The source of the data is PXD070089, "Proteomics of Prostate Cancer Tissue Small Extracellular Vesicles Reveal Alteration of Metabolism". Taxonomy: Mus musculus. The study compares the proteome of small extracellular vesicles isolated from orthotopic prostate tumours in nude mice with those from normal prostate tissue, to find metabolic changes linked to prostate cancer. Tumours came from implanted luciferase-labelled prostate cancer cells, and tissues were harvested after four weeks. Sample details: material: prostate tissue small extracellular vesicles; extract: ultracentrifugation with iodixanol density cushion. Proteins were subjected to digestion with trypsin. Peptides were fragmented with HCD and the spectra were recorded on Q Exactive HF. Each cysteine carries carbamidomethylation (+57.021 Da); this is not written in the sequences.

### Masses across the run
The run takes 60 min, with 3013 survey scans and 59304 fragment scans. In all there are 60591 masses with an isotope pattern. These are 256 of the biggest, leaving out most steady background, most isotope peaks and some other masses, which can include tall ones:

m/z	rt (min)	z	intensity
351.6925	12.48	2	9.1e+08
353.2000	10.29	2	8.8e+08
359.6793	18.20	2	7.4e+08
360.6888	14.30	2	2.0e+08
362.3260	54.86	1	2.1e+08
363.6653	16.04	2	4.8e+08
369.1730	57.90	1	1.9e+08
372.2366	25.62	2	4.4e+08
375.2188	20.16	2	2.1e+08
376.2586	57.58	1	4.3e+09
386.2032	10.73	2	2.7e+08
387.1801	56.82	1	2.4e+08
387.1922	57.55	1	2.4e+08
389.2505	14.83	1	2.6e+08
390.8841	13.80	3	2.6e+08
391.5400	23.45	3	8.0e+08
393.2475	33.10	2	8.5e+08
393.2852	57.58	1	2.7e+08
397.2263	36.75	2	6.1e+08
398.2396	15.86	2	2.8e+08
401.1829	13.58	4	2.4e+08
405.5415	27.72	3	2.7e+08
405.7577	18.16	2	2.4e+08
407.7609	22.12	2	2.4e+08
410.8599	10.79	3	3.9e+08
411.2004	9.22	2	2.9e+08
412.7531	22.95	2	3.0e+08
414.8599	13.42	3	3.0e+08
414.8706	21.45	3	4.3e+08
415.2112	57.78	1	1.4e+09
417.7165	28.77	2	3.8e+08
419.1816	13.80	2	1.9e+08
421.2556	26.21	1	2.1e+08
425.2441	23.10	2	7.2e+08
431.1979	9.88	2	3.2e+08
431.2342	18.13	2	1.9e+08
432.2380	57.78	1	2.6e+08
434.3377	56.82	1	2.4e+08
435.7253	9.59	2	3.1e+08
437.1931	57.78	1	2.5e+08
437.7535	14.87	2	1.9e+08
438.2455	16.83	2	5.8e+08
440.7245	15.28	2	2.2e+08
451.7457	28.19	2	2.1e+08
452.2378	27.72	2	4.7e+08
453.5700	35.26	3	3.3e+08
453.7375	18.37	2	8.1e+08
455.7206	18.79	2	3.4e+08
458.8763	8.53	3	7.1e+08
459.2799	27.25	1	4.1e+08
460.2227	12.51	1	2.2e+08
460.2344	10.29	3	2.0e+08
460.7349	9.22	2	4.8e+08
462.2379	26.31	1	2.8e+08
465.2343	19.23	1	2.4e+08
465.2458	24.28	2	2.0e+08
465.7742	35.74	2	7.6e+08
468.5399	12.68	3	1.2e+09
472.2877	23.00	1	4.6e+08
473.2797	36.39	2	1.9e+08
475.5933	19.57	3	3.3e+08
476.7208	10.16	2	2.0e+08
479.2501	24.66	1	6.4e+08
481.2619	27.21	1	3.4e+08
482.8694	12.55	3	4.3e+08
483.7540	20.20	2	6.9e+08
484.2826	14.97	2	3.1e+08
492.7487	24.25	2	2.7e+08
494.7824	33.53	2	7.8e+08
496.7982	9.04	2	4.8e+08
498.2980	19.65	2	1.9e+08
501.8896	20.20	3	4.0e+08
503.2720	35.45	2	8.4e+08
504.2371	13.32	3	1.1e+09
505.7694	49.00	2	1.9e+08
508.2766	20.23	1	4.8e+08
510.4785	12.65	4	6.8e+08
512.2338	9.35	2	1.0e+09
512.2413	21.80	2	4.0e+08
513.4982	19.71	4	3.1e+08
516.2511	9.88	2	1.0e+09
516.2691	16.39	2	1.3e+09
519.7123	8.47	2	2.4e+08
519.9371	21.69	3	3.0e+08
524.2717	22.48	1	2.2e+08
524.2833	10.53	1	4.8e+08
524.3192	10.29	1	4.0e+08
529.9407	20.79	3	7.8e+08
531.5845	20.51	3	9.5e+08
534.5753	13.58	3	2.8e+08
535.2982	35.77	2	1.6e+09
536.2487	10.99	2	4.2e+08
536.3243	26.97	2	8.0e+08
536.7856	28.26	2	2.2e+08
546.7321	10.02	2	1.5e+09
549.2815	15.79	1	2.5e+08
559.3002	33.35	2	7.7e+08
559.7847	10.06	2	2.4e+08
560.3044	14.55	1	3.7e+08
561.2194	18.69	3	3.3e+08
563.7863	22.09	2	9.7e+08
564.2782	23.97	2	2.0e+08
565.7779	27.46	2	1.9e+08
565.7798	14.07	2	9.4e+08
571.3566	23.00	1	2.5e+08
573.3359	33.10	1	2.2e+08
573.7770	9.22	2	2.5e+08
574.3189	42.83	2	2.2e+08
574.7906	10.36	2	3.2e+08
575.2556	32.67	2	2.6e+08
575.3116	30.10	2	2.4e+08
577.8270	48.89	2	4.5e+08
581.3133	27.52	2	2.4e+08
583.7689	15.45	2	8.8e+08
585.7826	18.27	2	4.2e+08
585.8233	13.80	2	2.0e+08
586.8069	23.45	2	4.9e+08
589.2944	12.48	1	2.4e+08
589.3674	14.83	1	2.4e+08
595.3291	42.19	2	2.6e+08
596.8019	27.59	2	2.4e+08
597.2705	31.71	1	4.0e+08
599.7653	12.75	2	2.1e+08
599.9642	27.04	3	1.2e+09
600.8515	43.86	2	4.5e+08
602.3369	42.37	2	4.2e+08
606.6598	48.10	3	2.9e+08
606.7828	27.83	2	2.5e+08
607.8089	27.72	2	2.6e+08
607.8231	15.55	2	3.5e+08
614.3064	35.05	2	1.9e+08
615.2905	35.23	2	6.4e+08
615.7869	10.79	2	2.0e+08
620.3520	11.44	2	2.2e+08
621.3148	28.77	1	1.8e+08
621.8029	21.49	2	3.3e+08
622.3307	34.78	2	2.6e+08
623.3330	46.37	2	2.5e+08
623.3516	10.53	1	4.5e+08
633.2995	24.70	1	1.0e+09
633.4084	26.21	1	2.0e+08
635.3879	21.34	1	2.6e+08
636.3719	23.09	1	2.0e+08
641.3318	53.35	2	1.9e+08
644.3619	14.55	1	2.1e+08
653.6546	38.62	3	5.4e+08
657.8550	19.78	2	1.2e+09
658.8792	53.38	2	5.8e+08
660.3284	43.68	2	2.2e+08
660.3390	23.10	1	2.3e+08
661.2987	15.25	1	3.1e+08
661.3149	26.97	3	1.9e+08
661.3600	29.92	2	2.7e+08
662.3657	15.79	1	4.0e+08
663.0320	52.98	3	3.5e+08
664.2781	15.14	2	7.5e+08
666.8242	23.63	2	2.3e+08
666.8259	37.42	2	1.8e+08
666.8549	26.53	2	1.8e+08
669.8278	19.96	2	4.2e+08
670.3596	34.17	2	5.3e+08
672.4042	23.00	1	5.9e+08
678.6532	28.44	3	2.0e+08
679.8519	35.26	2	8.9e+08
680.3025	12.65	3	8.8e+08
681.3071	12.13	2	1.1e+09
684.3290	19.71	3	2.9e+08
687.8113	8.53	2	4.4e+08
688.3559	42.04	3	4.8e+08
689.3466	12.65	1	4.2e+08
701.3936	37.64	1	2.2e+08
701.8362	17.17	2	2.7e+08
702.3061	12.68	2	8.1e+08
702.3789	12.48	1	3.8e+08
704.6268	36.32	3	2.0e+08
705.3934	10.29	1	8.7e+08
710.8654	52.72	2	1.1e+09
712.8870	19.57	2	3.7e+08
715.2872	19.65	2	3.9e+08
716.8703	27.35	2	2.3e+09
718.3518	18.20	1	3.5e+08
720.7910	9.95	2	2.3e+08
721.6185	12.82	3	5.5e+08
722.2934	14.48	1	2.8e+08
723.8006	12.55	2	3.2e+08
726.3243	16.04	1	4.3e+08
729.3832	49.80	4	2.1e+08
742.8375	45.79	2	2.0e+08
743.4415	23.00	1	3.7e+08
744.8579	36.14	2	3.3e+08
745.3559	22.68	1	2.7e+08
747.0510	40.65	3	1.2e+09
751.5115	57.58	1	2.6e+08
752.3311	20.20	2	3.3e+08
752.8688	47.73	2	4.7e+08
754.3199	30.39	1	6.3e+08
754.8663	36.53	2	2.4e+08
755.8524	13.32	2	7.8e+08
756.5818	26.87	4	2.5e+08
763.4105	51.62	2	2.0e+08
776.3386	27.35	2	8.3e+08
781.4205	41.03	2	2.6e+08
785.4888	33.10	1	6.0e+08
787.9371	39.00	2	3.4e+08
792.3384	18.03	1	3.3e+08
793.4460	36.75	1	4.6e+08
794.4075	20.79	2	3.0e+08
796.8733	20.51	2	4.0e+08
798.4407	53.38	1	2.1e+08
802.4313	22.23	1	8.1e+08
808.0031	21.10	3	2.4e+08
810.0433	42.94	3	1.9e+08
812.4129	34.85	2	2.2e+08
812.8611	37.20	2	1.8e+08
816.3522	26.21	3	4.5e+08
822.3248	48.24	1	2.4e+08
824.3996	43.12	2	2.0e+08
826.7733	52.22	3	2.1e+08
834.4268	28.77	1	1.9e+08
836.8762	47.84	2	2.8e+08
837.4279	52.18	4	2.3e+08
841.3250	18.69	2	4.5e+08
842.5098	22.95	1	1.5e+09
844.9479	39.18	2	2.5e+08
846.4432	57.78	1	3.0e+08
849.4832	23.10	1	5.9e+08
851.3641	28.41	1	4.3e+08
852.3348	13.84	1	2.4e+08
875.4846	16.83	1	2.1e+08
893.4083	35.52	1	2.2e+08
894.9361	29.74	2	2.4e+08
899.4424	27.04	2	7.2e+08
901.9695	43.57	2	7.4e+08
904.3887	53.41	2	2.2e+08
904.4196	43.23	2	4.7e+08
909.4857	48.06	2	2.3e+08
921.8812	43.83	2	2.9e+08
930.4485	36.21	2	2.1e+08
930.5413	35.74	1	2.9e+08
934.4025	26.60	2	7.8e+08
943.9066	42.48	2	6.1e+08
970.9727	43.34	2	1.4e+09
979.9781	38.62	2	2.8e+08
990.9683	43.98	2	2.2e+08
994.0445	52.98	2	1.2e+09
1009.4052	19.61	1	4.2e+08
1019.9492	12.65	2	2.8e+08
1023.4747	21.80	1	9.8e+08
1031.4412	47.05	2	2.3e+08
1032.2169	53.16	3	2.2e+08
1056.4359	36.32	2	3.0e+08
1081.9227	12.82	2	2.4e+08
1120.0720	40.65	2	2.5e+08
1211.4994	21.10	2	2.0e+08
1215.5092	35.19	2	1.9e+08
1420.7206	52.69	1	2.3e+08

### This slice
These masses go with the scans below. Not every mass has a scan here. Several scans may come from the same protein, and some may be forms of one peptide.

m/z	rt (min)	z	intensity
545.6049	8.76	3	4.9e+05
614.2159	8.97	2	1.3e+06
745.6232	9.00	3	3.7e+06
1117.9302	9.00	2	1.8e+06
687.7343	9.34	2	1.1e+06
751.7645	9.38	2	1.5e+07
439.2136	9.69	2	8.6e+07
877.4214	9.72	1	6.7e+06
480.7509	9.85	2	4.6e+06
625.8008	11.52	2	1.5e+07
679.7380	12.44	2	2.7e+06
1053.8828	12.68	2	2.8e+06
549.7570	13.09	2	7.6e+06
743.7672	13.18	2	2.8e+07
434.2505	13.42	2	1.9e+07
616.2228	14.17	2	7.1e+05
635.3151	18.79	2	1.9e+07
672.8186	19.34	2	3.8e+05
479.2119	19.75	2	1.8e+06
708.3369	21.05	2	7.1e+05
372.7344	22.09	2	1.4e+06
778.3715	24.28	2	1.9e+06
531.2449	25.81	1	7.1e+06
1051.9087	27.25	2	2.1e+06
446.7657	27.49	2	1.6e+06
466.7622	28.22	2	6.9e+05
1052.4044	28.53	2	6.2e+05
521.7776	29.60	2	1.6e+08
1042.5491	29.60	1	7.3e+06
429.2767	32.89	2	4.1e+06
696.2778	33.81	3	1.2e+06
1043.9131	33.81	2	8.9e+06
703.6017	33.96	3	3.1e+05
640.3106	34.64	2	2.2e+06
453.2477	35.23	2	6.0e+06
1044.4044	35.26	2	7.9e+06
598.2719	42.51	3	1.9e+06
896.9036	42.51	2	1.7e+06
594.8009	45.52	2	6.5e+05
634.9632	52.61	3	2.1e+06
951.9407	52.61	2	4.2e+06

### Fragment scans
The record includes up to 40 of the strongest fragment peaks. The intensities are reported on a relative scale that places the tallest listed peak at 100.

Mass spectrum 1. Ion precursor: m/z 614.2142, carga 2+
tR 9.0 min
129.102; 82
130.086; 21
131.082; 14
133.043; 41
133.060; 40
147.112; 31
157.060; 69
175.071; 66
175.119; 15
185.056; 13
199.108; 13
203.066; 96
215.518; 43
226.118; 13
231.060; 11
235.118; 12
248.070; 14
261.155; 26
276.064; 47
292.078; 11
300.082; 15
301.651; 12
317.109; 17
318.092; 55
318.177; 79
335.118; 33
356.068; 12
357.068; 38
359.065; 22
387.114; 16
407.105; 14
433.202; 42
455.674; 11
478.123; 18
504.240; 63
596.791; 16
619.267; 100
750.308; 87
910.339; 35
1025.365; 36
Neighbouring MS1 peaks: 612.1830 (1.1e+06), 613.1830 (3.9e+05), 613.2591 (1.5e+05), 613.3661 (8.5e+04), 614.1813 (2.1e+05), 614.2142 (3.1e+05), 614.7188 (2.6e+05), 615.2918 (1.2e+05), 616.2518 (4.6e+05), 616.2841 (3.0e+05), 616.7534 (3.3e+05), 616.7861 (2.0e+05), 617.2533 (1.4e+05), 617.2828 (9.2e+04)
Proposed peptide: SDDCMDADGNK
Certainty: 99%
Fragment assignments:
129.102,y1-H2O
130.086,y1-NH3
133.043,immonium C(cam)
147.112,y1
175.071,a2
185.056,b2-H2O
203.066,b2
231.060,internal DD
248.070,internal DC-CO
261.155,y2
276.064,internal DC
292.078,internal CM
300.082,b3-H2O
318.092,b3
318.177,y3
407.105,internal DCM
433.202,y4
455.674,y8^2
478.123,b4
504.240,y5
619.267,y6
750.308,y7
910.339,y8
1025.365,y9

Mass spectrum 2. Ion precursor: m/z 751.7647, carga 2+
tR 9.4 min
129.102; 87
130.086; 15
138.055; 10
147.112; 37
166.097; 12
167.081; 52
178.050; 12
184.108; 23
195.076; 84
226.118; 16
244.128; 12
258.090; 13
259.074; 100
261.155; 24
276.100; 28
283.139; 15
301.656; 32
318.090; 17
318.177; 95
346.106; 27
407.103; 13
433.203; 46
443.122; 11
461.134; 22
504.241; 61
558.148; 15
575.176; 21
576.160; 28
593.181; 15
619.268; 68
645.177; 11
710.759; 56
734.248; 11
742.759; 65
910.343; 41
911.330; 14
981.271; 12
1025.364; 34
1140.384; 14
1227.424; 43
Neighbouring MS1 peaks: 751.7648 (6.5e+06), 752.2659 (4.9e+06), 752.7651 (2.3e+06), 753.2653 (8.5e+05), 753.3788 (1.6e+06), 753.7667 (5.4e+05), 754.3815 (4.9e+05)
Relative to scan 1, this peptide measures about 275.10 Da heavier. The peaks in common include that scan's y1, y2, y3, y4, y5, y6, y8 and y9. Moved by the same mass: that scan's b3 to 593.181 (b5 here).
Proposed peptide: QM(ox)SDDCMDADGNK
Certainty: 99%
Fragment assignments:
129.102,y1-H2O
130.086,y1-NH3
147.112,y1
244.128,y2-NH3
258.090,b2-H2O
259.074,b2-NH3
261.155,y2
276.100,b2
318.090,internal SDD
318.177,y3
346.106,b3-NH3
407.103,internal DCM
433.203,y4
461.134,b4-NH3
504.241,y5
575.176,b5-H2O
576.160,b5-NH3
593.181,b5
619.268,y6
742.759,parent-H2O^2
910.343,y8
981.271,b8-H2O
1025.364,y9
1140.384,y10
1227.424,y11

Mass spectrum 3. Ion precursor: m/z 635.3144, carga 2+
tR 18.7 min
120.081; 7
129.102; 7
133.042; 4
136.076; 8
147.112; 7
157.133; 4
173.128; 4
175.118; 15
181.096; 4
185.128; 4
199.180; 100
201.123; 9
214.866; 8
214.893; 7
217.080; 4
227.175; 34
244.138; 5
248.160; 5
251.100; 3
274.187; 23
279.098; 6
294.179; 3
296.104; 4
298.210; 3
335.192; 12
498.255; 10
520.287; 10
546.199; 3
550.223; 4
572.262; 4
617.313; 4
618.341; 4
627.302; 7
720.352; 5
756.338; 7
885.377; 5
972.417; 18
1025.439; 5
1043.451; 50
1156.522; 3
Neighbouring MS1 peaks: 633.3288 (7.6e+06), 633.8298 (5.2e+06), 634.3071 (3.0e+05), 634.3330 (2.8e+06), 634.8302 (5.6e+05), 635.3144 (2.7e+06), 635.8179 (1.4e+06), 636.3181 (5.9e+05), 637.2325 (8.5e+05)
Proposed peptide: LIASEEEYSTK
Certainty: 99%
Fragment assignments:
129.102,y1-H2O
136.076,immonium Y
147.112,y1
157.133,internal IA-CO
185.128,internal IA
199.180,a2
217.080,internal SE
227.175,b2
248.160,y2
251.100,internal YS
298.210,b3
335.192,y3
498.255,y4
627.302,y5
756.338,y6
885.377,y7
972.417,y8
1025.439,y9-H2O
1043.451,y9
1156.522,y10

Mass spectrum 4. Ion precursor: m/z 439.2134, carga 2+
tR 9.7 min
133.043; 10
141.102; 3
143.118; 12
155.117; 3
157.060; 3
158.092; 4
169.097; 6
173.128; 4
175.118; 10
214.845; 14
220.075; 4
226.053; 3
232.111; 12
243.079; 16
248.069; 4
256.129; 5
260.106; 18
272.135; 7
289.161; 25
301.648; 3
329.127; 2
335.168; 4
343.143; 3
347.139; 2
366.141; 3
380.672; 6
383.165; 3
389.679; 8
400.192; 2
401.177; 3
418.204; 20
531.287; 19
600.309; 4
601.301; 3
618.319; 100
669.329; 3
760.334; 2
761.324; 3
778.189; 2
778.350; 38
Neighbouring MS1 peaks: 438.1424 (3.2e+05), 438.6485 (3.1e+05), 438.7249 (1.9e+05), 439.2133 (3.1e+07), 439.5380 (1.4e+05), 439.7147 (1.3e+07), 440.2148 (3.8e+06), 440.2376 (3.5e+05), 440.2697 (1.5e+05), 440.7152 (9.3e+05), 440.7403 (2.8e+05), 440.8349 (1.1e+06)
Proposed peptide: VCSIENR
Certainty: 99%
Fragment assignments:
133.043,immonium C(cam)
158.092,y1-NH3
175.118,y1
220.075,internal CS-CO
232.111,a2
248.069,internal CS
260.106,b2
272.135,y2-NH3
289.161,y2
329.127,b3-H2O
347.139,b3
380.672,y6-H2O^2
389.679,y6^2
400.192,y3-H2O
401.177,y3-NH3
418.204,y3
531.287,y4
600.309,y5-H2O
618.319,y5
760.334,y6-H2O
761.324,y6-NH3
778.350,y6

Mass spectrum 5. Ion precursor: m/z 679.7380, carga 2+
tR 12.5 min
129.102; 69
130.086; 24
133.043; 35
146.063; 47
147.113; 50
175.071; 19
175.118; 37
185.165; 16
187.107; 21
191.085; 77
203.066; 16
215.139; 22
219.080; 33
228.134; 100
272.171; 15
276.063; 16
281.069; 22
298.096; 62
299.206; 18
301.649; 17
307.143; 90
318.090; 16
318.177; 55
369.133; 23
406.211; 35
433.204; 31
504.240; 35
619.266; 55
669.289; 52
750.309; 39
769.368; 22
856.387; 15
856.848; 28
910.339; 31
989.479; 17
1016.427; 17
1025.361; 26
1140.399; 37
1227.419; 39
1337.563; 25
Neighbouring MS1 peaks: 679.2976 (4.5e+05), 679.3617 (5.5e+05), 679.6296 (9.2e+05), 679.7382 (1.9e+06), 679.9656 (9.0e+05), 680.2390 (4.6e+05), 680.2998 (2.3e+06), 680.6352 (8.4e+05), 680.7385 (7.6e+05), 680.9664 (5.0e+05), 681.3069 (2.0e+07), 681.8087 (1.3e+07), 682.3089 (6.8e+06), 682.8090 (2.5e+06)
Compared with scan 1, this peptide measures about 131.05 Da heavier. Shared peaks include scan 1's y1, y3, y4, y5, y6, y7, y8 and y9.
Proposed peptide: MSDDCMDADGNK
Certainty: 99%
Fragment assignments:
129.102,y1-H2O
130.086,y1-NH3
133.043,immonium C(cam)
147.113,y1
191.085,a2
219.080,b2
318.090,internal SDD
318.177,y3
433.204,y4
504.240,y5
619.266,y6
750.309,y7
910.339,y8
1025.361,y9
1140.399,y10
1227.419,y11

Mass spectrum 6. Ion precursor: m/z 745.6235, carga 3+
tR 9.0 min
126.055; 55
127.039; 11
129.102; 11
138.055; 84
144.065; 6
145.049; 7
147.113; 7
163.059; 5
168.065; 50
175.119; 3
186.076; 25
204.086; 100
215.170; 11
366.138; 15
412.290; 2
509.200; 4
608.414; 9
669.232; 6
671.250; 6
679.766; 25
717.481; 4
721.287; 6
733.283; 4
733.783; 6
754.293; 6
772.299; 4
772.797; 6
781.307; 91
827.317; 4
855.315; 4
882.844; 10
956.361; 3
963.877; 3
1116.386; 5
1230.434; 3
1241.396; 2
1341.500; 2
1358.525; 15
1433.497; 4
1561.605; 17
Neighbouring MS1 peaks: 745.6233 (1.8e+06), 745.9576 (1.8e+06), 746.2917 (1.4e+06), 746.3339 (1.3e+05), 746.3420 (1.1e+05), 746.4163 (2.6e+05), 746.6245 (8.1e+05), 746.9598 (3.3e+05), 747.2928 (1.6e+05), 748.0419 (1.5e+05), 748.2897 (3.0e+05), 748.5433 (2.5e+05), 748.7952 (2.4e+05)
Proposed peptide: KN(HexNAc2Hex2Fuc1)CTWCSCDK
Certainty: 90%
Fragment assignments:
129.102,y1-H2O
138.055,HexNAc fragment oxonium
144.065,HexNAc fragment oxonium
147.113,y1
168.065,HexNAc-2H2O oxonium
186.076,HexNAc-H2O oxonium
204.086,HexNAc oxonium
366.138,HexHexNAc oxonium
509.200,y4
669.232,y5
679.766,Y0^2
781.307,Y1^2
855.315,y6
882.844,Y2^2
956.361,y7
963.877,Y3^2
1116.386,y8
1230.434,y9
1358.525,Y0
1561.605,Y1

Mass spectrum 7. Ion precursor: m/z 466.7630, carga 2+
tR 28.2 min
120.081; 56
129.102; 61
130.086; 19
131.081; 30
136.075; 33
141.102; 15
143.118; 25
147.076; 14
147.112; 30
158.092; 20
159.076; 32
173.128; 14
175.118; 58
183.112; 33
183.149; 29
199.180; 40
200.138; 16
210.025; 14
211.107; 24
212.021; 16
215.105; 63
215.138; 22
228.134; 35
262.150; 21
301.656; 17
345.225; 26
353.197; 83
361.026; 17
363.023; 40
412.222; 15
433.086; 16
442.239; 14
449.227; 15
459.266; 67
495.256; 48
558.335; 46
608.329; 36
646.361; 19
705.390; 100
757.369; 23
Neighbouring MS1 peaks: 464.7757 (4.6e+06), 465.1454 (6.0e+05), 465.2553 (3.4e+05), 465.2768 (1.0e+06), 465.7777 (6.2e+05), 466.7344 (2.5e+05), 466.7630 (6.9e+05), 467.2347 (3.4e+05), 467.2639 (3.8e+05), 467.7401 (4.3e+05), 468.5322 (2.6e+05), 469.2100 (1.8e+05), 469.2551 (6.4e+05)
Proposed peptide: INPISNFK
Certainty: 98%
Fragment assignments:
120.081,immonium F
129.102,y1-H2O
130.086,y1-NH3
147.112,y1
200.138,a2
211.107,b2-NH3
228.134,b2
353.197,y6^2
495.256,y4
608.329,y5
705.390,y6

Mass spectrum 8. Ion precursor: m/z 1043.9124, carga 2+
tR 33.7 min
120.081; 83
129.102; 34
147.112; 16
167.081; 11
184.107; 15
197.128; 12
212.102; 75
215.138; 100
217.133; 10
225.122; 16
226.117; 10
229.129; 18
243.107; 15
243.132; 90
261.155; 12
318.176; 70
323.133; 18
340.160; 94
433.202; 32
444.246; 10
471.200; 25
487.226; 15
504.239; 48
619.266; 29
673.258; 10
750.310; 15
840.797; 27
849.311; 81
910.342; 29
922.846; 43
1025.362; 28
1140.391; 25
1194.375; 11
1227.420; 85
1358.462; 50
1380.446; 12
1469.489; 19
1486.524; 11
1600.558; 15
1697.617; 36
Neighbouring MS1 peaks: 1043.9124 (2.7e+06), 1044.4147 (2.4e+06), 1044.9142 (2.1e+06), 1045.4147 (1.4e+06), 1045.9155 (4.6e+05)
Against scan 5, this peptide measures about 728.35 Da heavier. The peaks in common include scan 5's y4, y5, y6, y7, y8, y9, y10 and y11.
Proposed peptide: EIFPNQMSDDCMDADGNK
Certainty: 99%
Fragment assignments:
120.081,immonium F
129.102,y1-H2O
147.112,y1
184.107,internal PN-CO
212.102,internal PN
215.138,a2
225.122,b2-H2O
243.107,internal NQ
243.132,b2
261.155,y2
318.176,y3
340.160,internal PNQ
433.202,y4
471.200,internal PNQM
487.226,internal FPNQ
504.239,y5
619.266,y6
673.258,internal PNQMSD
750.310,y7
840.797,y15-NH3^2
849.311,y15^2
910.342,y8
922.846,y16^2
1025.362,y9
1140.391,y10
1227.420,y11
1358.462,y12
1469.489,y13-NH3
1486.524,y13
1600.558,y14
1697.617,y15

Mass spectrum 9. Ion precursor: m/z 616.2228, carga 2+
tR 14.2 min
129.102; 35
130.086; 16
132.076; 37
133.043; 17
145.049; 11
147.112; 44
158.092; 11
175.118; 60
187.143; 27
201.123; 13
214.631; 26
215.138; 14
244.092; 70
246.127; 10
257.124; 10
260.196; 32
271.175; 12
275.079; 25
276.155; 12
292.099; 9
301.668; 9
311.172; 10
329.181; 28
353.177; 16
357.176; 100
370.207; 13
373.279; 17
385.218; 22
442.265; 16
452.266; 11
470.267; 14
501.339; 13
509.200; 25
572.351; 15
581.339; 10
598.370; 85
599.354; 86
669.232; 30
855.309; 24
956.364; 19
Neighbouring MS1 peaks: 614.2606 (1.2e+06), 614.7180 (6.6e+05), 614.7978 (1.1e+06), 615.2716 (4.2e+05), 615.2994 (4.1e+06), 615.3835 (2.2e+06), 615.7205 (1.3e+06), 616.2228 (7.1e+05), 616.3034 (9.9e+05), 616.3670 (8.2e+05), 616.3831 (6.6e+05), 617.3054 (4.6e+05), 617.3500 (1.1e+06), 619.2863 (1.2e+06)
Proposed peptide: NCTWCSCDK as its M+1 isotope
Certainty: 99%
Fragment assignments:
129.102,y1-H2O
130.086,y1-NH3
133.043,immonium C(cam)
147.112,y1
275.079,b2
509.200,y4
669.232,y5
855.309,y6
956.364,y7

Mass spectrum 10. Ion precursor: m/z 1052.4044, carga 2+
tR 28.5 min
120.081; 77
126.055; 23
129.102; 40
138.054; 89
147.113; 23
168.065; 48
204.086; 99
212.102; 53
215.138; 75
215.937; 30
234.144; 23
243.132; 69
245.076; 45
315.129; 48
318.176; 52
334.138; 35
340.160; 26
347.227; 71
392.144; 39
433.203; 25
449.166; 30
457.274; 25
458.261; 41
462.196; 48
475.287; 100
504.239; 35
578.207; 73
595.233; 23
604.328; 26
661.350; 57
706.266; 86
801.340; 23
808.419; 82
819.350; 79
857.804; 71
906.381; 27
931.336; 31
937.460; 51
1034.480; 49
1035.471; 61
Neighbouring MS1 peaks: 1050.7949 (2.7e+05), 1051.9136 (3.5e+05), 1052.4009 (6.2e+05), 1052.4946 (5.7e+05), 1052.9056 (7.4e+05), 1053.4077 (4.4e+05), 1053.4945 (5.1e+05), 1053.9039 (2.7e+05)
Relative to scan 8, the neutral mass is about 16.98 Da heavier. Shared peaks include scan 8's b2, y1, y3, y4 and y5. Shifted by that mass, divided by the ion's charge: scan 8's y15^2 to 857.804, y16^2 to 931.336.
Proposed peptide: EIFPN(deam)QM(ox)SDDCMDADGNK
Certainty: 65%
Lower-ranked matches: EIFPNQ(deam)M(ox)SDDCMDADGNK (15%); something unlisted (20%)
The doubt is over which residue is modified.
Fragment assignments (first sequence):
120.081,immonium F
129.102,y1-H2O
147.113,y1
215.138,a2
243.132,b2
318.176,y3
433.203,y4
504.239,y5
857.804,y15^2
931.336,y16^2

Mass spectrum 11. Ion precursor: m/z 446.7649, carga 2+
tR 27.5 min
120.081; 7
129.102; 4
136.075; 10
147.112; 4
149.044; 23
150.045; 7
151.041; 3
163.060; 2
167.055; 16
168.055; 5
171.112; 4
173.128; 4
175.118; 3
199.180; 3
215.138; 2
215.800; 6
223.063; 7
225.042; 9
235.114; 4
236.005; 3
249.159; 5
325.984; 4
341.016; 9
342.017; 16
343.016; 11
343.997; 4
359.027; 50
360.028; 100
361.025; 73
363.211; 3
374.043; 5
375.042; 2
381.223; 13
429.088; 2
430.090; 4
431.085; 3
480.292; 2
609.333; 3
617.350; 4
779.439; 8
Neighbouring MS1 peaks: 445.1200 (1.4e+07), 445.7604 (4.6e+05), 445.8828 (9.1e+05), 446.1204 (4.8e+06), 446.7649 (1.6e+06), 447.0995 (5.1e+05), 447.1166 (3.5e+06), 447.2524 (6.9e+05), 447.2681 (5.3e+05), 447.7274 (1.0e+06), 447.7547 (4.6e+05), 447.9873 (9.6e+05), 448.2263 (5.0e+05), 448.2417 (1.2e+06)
Proposed peptide: IGIEVPHK
Certainty: 90%
Fragment assignments:
129.102,y1-H2O
147.112,y1
171.112,b2
363.211,y3-H2O
381.223,y3
480.292,y4
609.333,y5
779.439,y7

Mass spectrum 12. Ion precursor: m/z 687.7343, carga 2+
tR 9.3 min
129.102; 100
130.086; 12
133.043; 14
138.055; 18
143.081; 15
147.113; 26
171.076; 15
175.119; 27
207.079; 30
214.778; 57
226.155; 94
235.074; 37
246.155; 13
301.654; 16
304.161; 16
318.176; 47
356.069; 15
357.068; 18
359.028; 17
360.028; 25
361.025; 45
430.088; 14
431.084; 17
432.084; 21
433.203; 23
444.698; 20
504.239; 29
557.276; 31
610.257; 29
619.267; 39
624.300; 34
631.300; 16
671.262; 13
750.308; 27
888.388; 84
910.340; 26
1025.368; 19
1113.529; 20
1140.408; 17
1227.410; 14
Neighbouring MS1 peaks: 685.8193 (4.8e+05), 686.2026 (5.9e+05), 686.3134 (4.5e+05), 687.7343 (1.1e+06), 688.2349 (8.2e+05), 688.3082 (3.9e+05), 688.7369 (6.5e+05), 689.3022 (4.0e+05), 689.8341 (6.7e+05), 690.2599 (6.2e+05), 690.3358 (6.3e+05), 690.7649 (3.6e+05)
Against scan 5, this peptide measures about 15.99 Da heavier. Shared peaks include scan 5's y1, y3, y4, y5, y6, y7, y8 and y9. Moved by the same mass: scan 5's b2 to 235.074.
Proposed peptide: M(ox)SDDCMDADGNK
Certainty: 99%
Fragment assignments:
129.102,y1-H2O
130.086,y1-NH3
133.043,immonium C(cam)
147.113,y1
171.076,b2-CH4SO
207.079,a2
235.074,b2
318.176,y3
433.203,y4
504.239,y5
619.267,y6
750.308,y7
910.340,y8
1025.368,y9

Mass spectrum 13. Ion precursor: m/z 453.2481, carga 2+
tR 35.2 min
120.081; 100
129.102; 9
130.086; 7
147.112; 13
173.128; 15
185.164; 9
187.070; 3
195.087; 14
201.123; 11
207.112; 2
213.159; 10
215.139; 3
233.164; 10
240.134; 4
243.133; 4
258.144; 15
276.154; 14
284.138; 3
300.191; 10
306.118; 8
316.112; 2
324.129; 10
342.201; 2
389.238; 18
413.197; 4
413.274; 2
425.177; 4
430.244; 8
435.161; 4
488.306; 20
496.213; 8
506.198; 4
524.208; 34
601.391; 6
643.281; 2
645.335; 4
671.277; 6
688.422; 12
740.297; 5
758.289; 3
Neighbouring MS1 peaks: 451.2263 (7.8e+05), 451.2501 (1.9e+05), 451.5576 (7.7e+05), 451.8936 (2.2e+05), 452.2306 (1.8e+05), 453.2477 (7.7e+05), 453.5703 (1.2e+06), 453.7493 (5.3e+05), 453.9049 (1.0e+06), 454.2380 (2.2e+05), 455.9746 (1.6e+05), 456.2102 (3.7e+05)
Proposed peptide: unidentified

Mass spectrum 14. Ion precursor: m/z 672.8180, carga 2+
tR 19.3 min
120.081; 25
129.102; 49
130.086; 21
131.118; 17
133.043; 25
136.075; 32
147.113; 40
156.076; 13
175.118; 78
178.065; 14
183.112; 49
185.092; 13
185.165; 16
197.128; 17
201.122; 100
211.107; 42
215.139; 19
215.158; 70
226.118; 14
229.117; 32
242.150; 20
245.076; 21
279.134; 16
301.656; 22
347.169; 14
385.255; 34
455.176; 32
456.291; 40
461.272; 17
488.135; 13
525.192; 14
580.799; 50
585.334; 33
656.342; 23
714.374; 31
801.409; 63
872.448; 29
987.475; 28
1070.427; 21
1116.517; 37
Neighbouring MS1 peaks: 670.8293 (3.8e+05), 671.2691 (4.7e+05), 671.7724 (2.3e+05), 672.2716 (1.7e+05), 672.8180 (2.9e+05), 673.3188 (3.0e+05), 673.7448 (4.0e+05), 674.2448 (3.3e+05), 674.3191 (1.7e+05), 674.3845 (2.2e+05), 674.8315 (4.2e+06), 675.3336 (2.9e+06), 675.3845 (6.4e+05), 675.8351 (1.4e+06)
Proposed peptide: EVEDASEEAPLR
Certainty: 99%
Fragment assignments:
175.118,y1
201.122,a2
211.107,b2-H2O
229.117,b2
245.076,internal ED
385.255,y3
455.176,b4-H2O
456.291,y4
585.334,y5
714.374,y6
801.409,y7
872.448,y8
987.475,y9
1116.517,y10

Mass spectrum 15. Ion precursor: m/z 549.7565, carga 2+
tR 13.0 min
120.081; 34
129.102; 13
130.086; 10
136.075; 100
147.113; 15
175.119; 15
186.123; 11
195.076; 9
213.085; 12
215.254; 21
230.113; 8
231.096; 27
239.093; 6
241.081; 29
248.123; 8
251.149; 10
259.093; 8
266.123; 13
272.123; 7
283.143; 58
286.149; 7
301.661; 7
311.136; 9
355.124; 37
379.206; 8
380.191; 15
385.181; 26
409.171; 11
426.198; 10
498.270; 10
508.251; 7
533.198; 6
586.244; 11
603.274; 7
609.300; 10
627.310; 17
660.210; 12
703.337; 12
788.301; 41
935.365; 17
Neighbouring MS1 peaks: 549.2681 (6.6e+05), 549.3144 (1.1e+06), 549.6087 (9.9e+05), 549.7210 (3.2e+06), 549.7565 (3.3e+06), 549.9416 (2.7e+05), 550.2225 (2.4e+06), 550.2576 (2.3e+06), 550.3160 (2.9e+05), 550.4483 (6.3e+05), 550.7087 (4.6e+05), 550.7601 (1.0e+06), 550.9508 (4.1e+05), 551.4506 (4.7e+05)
Proposed peptide: EENVEIHQT
Certainty: 99%
Fragment assignments:
230.113,y2-H2O
231.096,a2
241.081,b2-H2O
248.123,y2
259.093,b2
355.124,b3-H2O
379.206,internal IHQ
380.191,internal EIH
385.181,y3
426.198,b7^2
498.270,y4
508.251,internal EIHQ
609.300,y5-H2O
627.310,y5

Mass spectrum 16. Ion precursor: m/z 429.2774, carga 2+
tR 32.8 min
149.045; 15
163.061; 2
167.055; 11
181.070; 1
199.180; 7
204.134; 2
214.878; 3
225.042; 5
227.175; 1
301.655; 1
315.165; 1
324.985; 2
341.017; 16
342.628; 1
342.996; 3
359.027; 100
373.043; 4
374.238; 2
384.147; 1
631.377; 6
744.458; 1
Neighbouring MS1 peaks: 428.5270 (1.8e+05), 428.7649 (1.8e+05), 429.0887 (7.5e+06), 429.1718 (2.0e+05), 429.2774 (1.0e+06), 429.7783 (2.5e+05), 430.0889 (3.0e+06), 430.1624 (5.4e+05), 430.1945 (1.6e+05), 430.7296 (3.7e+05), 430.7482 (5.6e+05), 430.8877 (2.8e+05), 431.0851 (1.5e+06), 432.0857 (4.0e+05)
Proposed peptide: LLGSIGLGK
Certainty: 85%
Lower-ranked matches: something unlisted (15%)
Fragment assignments:
199.180,a2
204.134,y2
227.175,b2
374.238,y4
631.377,y7
744.458,y8

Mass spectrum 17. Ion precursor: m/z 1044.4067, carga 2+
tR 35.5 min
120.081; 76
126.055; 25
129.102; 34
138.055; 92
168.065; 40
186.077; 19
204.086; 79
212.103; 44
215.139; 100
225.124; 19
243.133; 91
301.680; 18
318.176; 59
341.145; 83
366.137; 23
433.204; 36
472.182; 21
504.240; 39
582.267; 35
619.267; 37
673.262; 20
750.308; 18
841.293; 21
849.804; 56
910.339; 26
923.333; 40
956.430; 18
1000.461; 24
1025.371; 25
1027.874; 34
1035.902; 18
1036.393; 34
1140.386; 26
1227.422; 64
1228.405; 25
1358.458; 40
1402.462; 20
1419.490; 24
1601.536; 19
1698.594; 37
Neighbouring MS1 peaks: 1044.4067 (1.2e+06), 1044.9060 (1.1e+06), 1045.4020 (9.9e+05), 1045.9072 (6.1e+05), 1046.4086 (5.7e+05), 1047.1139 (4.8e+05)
Compared with scan 8, the neutral mass is about 0.99 Da heavier. The peaks in common include that scan's y5, y6, y7, y8, y9, y10, y11 and y12. Moved by the same mass, divided by the ion's charge: that scan's y14 to 1601.536, y15 to 1698.594, y15^2 to 849.804, y16^2 to 923.333.
Proposed peptide: EIFPN(deam)QMSDDCMDADGNK
Certainty: 90%
Lower-ranked matches: EIFPNQ(deam)MSDDCMDADGNK (10%)
The doubt is over which residue is modified.
Fragment assignments (first sequence):
120.081,immonium F
129.102,y1-H2O
215.139,a2
225.124,b2-H2O
243.133,b2
318.176,y3
341.145,internal PN(deam)Q
433.204,y4
472.182,internal PN(deam)QM
504.240,y5
619.267,y6
750.308,y7
841.293,y15-NH3^2
849.804,y15^2
910.339,y8
923.333,y16^2
1025.371,y9
1035.902,parent-NH3^2
1140.386,y10
1227.422,y11
1358.458,y12
1601.536,y14
1698.594,y15

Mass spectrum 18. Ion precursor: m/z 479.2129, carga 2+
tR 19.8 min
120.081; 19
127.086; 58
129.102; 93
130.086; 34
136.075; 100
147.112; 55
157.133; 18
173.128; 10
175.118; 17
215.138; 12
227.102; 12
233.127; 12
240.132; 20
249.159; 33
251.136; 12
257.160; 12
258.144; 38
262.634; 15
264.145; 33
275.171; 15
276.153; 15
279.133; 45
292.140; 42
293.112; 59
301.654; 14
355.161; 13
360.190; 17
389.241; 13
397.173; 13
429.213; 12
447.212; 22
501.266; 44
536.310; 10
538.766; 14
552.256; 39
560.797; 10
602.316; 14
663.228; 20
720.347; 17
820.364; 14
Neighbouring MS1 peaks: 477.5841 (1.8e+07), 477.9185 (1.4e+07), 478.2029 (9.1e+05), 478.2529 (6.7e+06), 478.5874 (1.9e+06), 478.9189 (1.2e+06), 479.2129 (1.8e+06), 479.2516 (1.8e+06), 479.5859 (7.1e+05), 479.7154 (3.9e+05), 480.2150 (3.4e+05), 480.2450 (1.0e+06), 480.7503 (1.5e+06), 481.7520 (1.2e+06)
Proposed peptide: M(ox)GGCFLEK
Certainty: 99%
Fragment assignments:
120.081,immonium F
129.102,y1-H2O
130.086,y1-NH3
147.112,y1
258.144,y2-H2O
276.153,y2
389.241,y3
397.173,y7-NH3^2
447.212,parent-CH4SO^2
536.310,y4

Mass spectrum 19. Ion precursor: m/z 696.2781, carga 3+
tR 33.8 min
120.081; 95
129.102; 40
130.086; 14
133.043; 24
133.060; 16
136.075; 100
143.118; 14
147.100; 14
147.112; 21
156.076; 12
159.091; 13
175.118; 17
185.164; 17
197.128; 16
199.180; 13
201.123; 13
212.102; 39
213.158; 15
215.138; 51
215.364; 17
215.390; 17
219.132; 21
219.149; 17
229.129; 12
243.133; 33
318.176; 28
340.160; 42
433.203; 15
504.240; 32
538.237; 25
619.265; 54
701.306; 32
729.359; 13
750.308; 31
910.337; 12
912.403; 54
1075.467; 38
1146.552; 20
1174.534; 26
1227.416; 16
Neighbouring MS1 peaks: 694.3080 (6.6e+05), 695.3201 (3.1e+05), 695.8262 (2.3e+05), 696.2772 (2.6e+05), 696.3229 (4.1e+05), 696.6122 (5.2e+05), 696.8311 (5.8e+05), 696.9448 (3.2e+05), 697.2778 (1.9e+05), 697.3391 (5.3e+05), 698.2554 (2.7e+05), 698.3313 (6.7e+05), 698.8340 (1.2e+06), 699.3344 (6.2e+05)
Same neutral mass as scan 8, at another charge and at about the same time. Shared peaks include scan 8's y1, y3, y4, y5, y6, y7, y8 and y11.
Proposed peptide: EIFPNQMSDDCMDADGNK
Certainty: 99%
Fragment assignments:
120.081,immonium F
129.102,y1-H2O
130.086,y1-NH3
133.043,immonium C(cam)
147.112,y1
215.138,a2
243.133,b2
318.176,y3
340.160,internal PNQ
433.203,y4
504.240,y5
619.265,y6
729.359,b6
750.308,y7
910.337,y8
1227.416,y11

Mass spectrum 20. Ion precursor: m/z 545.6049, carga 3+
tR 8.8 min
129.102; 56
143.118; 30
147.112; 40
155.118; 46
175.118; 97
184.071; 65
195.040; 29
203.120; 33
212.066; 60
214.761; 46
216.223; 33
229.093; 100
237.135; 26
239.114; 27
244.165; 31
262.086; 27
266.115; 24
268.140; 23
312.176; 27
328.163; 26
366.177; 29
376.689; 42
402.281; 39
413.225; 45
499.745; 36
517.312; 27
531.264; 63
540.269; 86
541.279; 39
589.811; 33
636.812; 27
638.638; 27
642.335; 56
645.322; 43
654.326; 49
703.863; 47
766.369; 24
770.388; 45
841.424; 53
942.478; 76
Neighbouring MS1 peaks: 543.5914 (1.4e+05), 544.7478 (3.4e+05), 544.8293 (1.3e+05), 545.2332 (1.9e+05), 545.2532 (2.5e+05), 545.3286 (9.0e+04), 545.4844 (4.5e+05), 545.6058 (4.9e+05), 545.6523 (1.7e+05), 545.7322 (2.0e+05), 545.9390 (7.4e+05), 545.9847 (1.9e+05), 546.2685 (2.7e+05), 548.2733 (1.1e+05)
Proposed peptide: NNVEVHTAQTQTHR
Certainty: 99%
Fragment assignments:
175.118,y1
212.066,b2-NH3
229.093,b2
237.135,internal VH
239.114,internal HT
312.176,y2
328.163,b3
366.177,internal EVH
376.689,y6-H2O^2
413.225,y3
531.264,y9-H2O^2
540.269,y9^2
541.279,y4
589.811,y10^2
642.335,y5
645.322,y11-H2O^2
654.326,y11^2
703.863,y12^2
770.388,y6
841.424,y7
942.478,y8

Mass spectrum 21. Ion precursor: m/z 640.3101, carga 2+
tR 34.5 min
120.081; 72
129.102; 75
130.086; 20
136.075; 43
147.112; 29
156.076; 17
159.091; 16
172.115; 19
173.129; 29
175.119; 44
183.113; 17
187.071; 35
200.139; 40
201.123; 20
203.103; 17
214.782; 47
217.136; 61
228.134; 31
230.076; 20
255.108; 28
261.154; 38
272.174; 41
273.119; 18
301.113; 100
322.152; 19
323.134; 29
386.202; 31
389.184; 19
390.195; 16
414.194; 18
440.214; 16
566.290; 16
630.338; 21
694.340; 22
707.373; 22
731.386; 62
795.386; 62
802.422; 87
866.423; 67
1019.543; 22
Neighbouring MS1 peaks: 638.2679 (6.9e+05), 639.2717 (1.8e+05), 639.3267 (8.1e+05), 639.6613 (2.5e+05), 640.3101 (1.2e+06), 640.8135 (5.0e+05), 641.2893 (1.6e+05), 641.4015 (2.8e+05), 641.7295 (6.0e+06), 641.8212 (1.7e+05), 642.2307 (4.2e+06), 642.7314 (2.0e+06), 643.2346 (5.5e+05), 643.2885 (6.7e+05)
Proposed peptide: ADNLATQMLM(ox)R
Certainty: 65%
Lower-ranked matches: ADNLATQM(ox)LMR (30%)
The doubt is over which residue is modified.
Fragment assignments (first sequence):
175.119,y1
187.071,b2
273.119,a3
301.113,b3
322.152,y2
386.202,a4
389.184,y6-H2O^2
414.194,b4
566.290,y4
630.338,y5-CH4SO
694.340,y5
731.386,y6-CH4SO
795.386,y6
802.422,y7-CH4SO
866.423,y7

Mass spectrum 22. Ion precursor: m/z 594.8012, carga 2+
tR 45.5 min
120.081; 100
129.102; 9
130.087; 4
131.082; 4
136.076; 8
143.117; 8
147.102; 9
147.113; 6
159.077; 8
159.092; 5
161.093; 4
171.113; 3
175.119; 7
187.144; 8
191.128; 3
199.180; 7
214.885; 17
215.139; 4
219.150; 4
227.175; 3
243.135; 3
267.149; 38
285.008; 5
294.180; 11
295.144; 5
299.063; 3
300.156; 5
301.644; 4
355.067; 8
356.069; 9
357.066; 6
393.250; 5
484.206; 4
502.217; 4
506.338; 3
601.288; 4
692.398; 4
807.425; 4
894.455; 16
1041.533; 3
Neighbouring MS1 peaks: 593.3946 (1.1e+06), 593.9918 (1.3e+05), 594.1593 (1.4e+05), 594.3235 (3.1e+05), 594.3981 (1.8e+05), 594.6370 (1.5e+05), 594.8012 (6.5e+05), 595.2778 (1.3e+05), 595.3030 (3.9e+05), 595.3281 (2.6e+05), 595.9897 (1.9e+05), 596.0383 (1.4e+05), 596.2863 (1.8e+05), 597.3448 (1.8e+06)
Proposed peptide: FFSDGELVFK
Certainty: 99%
Fragment assignments:
120.081,immonium F
129.102,y1-H2O
130.087,y1-NH3
147.113,y1
215.139,internal EL-CO
243.135,internal EL
267.149,a2
294.180,y2
295.144,b2
300.156,internal GEL
393.250,y3
506.338,y4
692.398,y6
807.425,y7
894.455,y8
1041.533,y9

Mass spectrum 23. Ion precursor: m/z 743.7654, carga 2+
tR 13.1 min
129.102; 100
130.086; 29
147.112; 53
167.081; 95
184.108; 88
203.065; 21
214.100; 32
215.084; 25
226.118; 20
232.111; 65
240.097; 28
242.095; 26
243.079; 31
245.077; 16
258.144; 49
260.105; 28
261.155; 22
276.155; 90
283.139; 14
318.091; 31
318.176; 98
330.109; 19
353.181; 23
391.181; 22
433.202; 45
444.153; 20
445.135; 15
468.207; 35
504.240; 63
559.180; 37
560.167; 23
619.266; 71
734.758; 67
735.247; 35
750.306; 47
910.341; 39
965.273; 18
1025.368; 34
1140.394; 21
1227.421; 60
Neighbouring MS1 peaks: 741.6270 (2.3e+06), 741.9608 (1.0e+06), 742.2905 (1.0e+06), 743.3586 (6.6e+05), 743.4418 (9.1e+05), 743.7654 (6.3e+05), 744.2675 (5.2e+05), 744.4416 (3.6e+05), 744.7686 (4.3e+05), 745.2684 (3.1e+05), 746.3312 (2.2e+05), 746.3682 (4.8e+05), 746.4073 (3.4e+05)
Against scan 2, this peptide measures about 16.00 Da lighter. Recurring here: that scan's y3, y4, y5, y6, y8, y9, y10 and y11. Shifted by that mass: scan 2's b2 to 260.105.
Proposed peptide: QMSDDCMDADGNK
Certainty: 99%
Fragment assignments:
129.102,y1-H2O
130.086,y1-NH3
147.112,y1
203.065,internal SD
232.111,a2
242.095,b2-H2O
243.079,b2-NH3
260.105,b2
261.155,y2
318.091,internal SDD
318.176,y3
330.109,b3-NH3
433.202,y4
444.153,b4-H2O
445.135,b4-NH3
504.240,y5
559.180,b5-H2O
560.167,b5-NH3
619.266,y6
734.758,parent-H2O^2
735.247,parent-NH3^2
750.306,y7
910.341,y8
965.273,b8-H2O
1025.368,y9
1140.394,y10
1227.421,y11

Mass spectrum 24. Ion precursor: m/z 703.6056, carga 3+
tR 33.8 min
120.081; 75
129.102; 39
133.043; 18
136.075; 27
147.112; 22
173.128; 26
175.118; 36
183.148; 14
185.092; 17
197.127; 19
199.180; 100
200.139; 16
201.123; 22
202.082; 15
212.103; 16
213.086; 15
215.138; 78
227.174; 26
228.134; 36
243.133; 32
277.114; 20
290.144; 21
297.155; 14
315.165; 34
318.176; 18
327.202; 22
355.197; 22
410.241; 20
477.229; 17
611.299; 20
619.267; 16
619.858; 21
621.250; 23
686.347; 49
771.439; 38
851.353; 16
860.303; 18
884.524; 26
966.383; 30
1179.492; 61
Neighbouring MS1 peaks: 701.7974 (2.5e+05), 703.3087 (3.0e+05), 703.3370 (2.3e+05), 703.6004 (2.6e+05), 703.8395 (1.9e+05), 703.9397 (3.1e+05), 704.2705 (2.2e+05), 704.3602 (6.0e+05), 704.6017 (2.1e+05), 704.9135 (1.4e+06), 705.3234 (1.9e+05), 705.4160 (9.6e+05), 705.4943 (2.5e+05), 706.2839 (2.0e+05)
Proposed peptide: EIFPNQMSDDCMDADGNK + a sodium ion in place of a proton (+21.982 Da) (site open)
Certainty: 40%
Lower-ranked matches: something unlisted (60%)
Fragment assignments:
120.081,immonium F
129.102,y1-H2O
133.043,immonium C(cam)
147.112,y1
215.138,a2
243.133,b2
318.176,y3
619.267,y6
860.303,y15^2

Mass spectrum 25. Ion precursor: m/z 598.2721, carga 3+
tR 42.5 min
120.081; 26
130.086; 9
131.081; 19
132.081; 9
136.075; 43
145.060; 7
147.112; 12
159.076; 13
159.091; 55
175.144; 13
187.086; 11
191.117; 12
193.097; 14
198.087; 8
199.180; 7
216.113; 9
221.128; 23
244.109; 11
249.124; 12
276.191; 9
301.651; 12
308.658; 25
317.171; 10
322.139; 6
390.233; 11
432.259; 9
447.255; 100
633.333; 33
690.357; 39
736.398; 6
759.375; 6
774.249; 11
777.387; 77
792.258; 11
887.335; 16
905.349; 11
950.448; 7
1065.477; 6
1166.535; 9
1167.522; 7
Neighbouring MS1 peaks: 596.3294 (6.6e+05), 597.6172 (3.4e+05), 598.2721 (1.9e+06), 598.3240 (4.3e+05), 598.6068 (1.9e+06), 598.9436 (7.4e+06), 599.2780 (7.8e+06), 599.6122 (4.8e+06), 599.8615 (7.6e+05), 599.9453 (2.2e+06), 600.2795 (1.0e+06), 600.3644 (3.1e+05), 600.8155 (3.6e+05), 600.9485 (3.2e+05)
Proposed peptide: ASGYTFTDYSMHWVK
Certainty: 90%
Fragment assignments:
120.081,immonium F
130.086,y1-NH3
131.081,a2
136.075,immonium Y
147.112,y1
159.076,b2
159.091,immonium W
198.087,b3-H2O
322.139,internal GYT
432.259,y3
950.448,y7
1065.477,y8
1166.535,y9

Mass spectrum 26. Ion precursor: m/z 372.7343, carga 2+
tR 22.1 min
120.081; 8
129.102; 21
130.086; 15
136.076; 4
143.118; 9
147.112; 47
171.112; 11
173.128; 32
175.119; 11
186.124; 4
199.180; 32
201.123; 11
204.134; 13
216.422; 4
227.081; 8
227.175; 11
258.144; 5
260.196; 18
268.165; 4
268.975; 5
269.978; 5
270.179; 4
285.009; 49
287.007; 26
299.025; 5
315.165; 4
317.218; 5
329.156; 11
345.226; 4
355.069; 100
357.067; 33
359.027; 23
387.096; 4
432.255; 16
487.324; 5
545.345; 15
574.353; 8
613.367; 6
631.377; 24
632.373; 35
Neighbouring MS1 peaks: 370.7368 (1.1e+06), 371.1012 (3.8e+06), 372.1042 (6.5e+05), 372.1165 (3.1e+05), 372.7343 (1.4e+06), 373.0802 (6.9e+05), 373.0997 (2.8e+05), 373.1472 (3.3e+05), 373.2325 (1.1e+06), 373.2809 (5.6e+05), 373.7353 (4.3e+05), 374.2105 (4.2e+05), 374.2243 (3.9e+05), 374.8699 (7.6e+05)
Proposed peptide: LGSIGLGK
Certainty: 99%
Fragment assignments:
129.102,y1-H2O
130.086,y1-NH3
143.118,a2
147.112,y1
171.112,b2
186.124,y2-H2O
204.134,y2
258.144,b3
315.165,internal GSIG
317.218,y3
487.324,y5
574.353,y6
613.367,y7-H2O
631.377,y7

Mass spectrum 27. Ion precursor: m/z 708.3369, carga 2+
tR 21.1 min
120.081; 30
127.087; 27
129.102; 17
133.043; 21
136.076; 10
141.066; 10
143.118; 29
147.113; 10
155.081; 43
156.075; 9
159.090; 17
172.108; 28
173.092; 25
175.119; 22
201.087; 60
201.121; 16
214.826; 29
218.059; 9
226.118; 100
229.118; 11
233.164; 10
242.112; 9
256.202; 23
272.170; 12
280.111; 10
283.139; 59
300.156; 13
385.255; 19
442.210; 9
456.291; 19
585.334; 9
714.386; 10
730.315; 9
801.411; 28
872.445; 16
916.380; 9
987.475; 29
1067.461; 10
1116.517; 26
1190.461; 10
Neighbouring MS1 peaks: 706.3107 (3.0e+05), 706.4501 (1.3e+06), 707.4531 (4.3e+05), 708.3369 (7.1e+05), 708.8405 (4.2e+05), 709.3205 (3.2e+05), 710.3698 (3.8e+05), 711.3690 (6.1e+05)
Relative to scan 14, this peptide measures about 71.04 Da heavier. Shared peaks include that scan's y1, y3, y4, y5, y7, y8, y9 and y10. Shifted by that mass: that scan's b2 to 300.156 (b3 here).
Proposed peptide: AEVEDASEEAPLR
Certainty: 99%
Fragment assignments:
173.092,a2
175.119,y1
201.087,b2
300.156,b3
385.255,y3
456.291,y4
585.334,y5
801.411,y7
872.445,y8
987.475,y9
1116.517,y10

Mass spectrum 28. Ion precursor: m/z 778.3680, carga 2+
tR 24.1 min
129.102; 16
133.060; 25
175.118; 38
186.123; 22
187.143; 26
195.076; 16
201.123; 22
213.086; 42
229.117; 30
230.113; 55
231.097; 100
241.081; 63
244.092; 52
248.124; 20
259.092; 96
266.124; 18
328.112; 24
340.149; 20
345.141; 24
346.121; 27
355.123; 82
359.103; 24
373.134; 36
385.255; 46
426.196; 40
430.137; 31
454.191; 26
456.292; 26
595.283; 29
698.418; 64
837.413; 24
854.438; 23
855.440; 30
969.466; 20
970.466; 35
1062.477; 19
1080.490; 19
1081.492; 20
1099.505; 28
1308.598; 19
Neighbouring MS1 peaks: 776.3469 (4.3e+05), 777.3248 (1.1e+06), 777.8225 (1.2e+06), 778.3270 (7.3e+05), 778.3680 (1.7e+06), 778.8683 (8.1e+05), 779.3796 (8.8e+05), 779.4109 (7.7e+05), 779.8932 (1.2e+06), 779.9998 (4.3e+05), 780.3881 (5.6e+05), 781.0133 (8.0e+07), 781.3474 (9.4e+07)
Compared with scan 15, this peptide measures about 457.22 Da heavier. Recurring here: that scan's b2, b7^2 and y2.
Proposed peptide: EENVEIHQTLDQT
Certainty: 90%
Fragment assignments:
201.123,internal VE-CO
229.117,internal VE
230.113,y2-H2O
231.097,a2
241.081,b2-H2O
244.092,internal EN
248.124,y2
259.092,b2
266.124,internal HQ
345.141,a3
346.121,y3-NH3
355.123,b3-H2O
373.134,b3
426.196,b7^2
454.191,b4-H2O
1062.477,b9-H2O
1080.490,b9
1081.492,b9+i
1308.598,b11

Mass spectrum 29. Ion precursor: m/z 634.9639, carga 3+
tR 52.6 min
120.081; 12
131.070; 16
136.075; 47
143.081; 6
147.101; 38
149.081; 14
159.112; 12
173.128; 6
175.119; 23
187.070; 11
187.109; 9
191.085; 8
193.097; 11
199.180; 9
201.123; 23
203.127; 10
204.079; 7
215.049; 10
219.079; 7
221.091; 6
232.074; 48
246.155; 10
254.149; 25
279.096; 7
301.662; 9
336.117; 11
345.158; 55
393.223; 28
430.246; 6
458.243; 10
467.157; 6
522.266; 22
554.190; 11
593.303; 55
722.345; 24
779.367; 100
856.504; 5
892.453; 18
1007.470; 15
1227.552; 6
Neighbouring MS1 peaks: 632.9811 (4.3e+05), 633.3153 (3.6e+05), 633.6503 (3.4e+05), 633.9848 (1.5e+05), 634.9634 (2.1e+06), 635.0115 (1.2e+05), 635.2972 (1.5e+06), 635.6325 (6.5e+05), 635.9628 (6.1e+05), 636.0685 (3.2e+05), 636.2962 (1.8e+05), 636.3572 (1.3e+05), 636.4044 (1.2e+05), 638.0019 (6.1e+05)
Proposed peptide: ACLISMGYDLGEAEFAR
Certainty: 99%
Fragment assignments:
120.081,immonium F
136.075,immonium Y
173.128,internal IS-CO
175.119,y1
187.070,internal GE
191.085,internal SM-CO
193.097,internal GY-CO
201.123,internal IS
204.079,a2
219.079,internal SM
221.091,internal GY
232.074,b2
246.155,y2
279.096,internal YD
336.117,internal GYD
345.158,b3
393.223,y3
430.246,a4
458.243,b4
467.157,internal MGYD
522.266,y4
593.303,y5
722.345,y6
779.367,y7
892.453,y8
1007.470,y9
1227.552,y11

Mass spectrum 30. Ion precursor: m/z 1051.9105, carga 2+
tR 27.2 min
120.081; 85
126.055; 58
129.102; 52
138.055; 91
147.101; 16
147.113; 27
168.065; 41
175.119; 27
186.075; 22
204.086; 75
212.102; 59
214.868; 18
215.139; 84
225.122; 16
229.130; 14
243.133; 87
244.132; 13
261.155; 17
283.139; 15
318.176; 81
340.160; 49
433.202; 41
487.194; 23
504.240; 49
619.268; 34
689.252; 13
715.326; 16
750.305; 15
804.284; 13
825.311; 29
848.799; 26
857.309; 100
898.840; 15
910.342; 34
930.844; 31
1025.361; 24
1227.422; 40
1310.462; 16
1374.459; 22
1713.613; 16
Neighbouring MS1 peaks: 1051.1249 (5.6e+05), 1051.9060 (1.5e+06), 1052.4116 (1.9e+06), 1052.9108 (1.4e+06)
Against scan 19, this peptide measures about 15.99 Da heavier. Recurring here: that scan's y1, y3, y4, y5, y6, y7, y8 and y11.
Proposed peptide: EIFPNQM(ox)SDDCMDADGNK
Certainty: 99%
Fragment assignments:
120.081,immonium F
129.102,y1-H2O
147.113,y1
212.102,internal PN
215.139,a2
225.122,b2-H2O
243.133,b2
244.132,y2-NH3
261.155,y2
318.176,y3
340.160,internal PNQ
433.202,y4
487.194,internal PNQM(ox)
504.240,y5
619.268,y6
689.252,internal PNQM(ox)SD
750.305,y7
825.311,y15-CH4SO^2
848.799,y15-NH3^2
857.309,y15^2
898.840,y16-CH4SO^2
910.342,y8
930.844,y16^2
1025.361,y9
1227.422,y11
1310.462,y12-CH4SO
1374.459,y12
1713.613,y15

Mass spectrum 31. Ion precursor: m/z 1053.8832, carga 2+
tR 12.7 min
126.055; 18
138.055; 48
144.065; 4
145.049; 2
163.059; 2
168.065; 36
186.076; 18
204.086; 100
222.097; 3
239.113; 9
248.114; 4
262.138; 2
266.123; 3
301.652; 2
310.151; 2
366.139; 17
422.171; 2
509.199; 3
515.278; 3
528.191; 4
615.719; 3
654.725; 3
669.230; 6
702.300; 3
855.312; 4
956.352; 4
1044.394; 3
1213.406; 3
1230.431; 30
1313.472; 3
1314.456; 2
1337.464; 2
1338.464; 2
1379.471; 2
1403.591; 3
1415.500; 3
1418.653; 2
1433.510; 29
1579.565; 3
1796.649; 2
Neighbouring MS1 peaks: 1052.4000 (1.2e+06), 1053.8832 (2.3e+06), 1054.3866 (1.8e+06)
Proposed peptide: N(HexNAc2Hex2Fuc1)CTWCSCDK
Certainty: 90%
Fragment assignments:
138.055,HexNAc fragment oxonium
144.065,HexNAc fragment oxonium
168.065,HexNAc-2H2O oxonium
186.076,HexNAc-H2O oxonium
204.086,HexNAc oxonium
262.138,y2
366.139,HexHexNAc oxonium
422.171,y3
509.199,y4
528.191,Hex2HexNAc oxonium
615.719,Y0^2
669.230,y5
855.312,y6
956.352,y7
1230.431,Y0
1433.510,Y1
1579.565,Y1+Fuc

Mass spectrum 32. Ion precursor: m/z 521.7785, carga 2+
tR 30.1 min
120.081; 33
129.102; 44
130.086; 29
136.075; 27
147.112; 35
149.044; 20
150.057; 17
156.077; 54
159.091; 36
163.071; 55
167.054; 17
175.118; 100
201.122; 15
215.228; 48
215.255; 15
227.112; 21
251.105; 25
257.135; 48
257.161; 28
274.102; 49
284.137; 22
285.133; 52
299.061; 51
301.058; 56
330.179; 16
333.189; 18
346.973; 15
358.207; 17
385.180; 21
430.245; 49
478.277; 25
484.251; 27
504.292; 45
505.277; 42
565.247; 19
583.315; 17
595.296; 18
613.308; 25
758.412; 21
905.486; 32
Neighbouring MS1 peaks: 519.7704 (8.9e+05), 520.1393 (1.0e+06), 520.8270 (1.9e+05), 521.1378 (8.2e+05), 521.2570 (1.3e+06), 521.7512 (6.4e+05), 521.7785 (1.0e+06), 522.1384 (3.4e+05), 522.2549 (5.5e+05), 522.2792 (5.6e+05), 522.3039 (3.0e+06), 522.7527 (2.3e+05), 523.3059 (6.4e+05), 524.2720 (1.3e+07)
Proposed peptide: HFLNTPWK
Certainty: 99%
Fragment assignments:
120.081,immonium F
129.102,y1-H2O
130.086,y1-NH3
147.112,y1
159.091,immonium W
257.135,a2
285.133,b2
333.189,y2
430.245,y3
595.296,b5-H2O
613.308,b5
758.412,y6
905.486,y7

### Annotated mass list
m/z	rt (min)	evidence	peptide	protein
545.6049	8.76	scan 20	NNVEVHTAQTQTHR	Ighg2a (or a close relative)
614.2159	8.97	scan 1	SDDCMDADGNK	Msmb
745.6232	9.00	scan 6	KN(HexNAc2Hex2Fuc1)CTWCSCDK	Msmb
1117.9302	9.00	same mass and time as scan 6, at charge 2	KN(HexNAc2Hex2Fuc1)CTWCSCDK	Msmb
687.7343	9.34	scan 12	M(ox)SDDCMDADGNK	Msmb
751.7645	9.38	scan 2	QM(ox)SDDCMDADGNK	Msmb
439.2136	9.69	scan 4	VCSIENR	Msmb (or a close relative)
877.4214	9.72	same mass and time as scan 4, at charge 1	VCSIENR	Msmb (or a close relative)
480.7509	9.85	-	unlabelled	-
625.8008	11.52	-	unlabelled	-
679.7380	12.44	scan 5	MSDDCMDADGNK	Msmb
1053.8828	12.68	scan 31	N(HexNAc2Hex2Fuc1)CTWCSCDK	Msmb
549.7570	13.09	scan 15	EENVEIHQT	Tpm2
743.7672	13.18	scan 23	QMSDDCMDADGNK	Msmb
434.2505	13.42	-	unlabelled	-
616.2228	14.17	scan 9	NCTWCSCDK as its M+1 isotope	Msmb
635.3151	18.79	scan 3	LIASEEEYSTK	Tpm2
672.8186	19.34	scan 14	EVEDASEEAPLR	Srl
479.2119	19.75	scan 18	M(ox)GGCFLEK	Srl
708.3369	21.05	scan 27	AEVEDASEEAPLR	Srl
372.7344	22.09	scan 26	LGSIGLGK	Srl
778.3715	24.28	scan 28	EENVEIHQTLDQT	Tpm2
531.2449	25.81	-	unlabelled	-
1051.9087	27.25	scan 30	EIFPNQM(ox)SDDCMDADGNK	Msmb
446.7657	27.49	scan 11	IGIEVPHK	Srl
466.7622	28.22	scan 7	INPISNFK	Srl
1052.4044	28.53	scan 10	EIFPN(deam)QM(ox)SDDCMDADGNK (uncertain)	Msmb, if the peptide is right
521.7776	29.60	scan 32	HFLNTPWK	Msmb
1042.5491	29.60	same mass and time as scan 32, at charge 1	HFLNTPWK	Msmb
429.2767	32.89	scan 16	LLGSIGLGK	Srl
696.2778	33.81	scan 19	EIFPNQMSDDCMDADGNK	Msmb
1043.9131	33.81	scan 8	EIFPNQMSDDCMDADGNK	Msmb
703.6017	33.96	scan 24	EIFPNQMSDDCMDADGNK plus a sodium ion in place of a proton (+21.982 Da), site not determined (only a guess)	Msmb, if the peptide is right
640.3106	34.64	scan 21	ADNLATQMLM(ox)R (site uncertain)	Srl
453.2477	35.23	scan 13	unlabelled	-
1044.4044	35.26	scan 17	EIFPN(deam)QMSDDCMDADGNK (site uncertain)	Msmb
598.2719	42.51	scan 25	ASGYTFTDYSMHWVK	a variant or close relative of Igh-VJ558
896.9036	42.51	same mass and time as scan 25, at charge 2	ASGYTFTDYSMHWVK	a variant or close relative of Igh-VJ558
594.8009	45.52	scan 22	FFSDGELVFK	Srl
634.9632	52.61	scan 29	ACLISMGYDLGEAEFAR	Actn2
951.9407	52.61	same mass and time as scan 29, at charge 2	ACLISMGYDLGEAEFAR	Actn2

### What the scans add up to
- Scans 1, 2, 4, 5, 6, 8, 9, 12, 17, 19, 23, 30, 31 and 32: 8 peptides of Beta-microseminoprotein (Msmb, O08540). These scans cover residues 21-63 of its 113 residues. 1 of the peptides could also come from a close relative. Scans 10 and 24 may belong here too.
- Scans 3, 15 and 28: 3 peptides of Isoform 2 of Tropomyosin beta chain (Tpm2, P58774-2). These scans cover residues 207-217 and 265-277 of its 284 residues.
- Scans 7, 11, 14, 16, 18, 21, 22, 26 and 27: 9 peptides of Sarcalumenin (Srl, Q7TQ48). These scans cover residues 20-32, 173-180, 256-266, 359-368, 406-413, 422-429 and 441-449 of its 472 residues.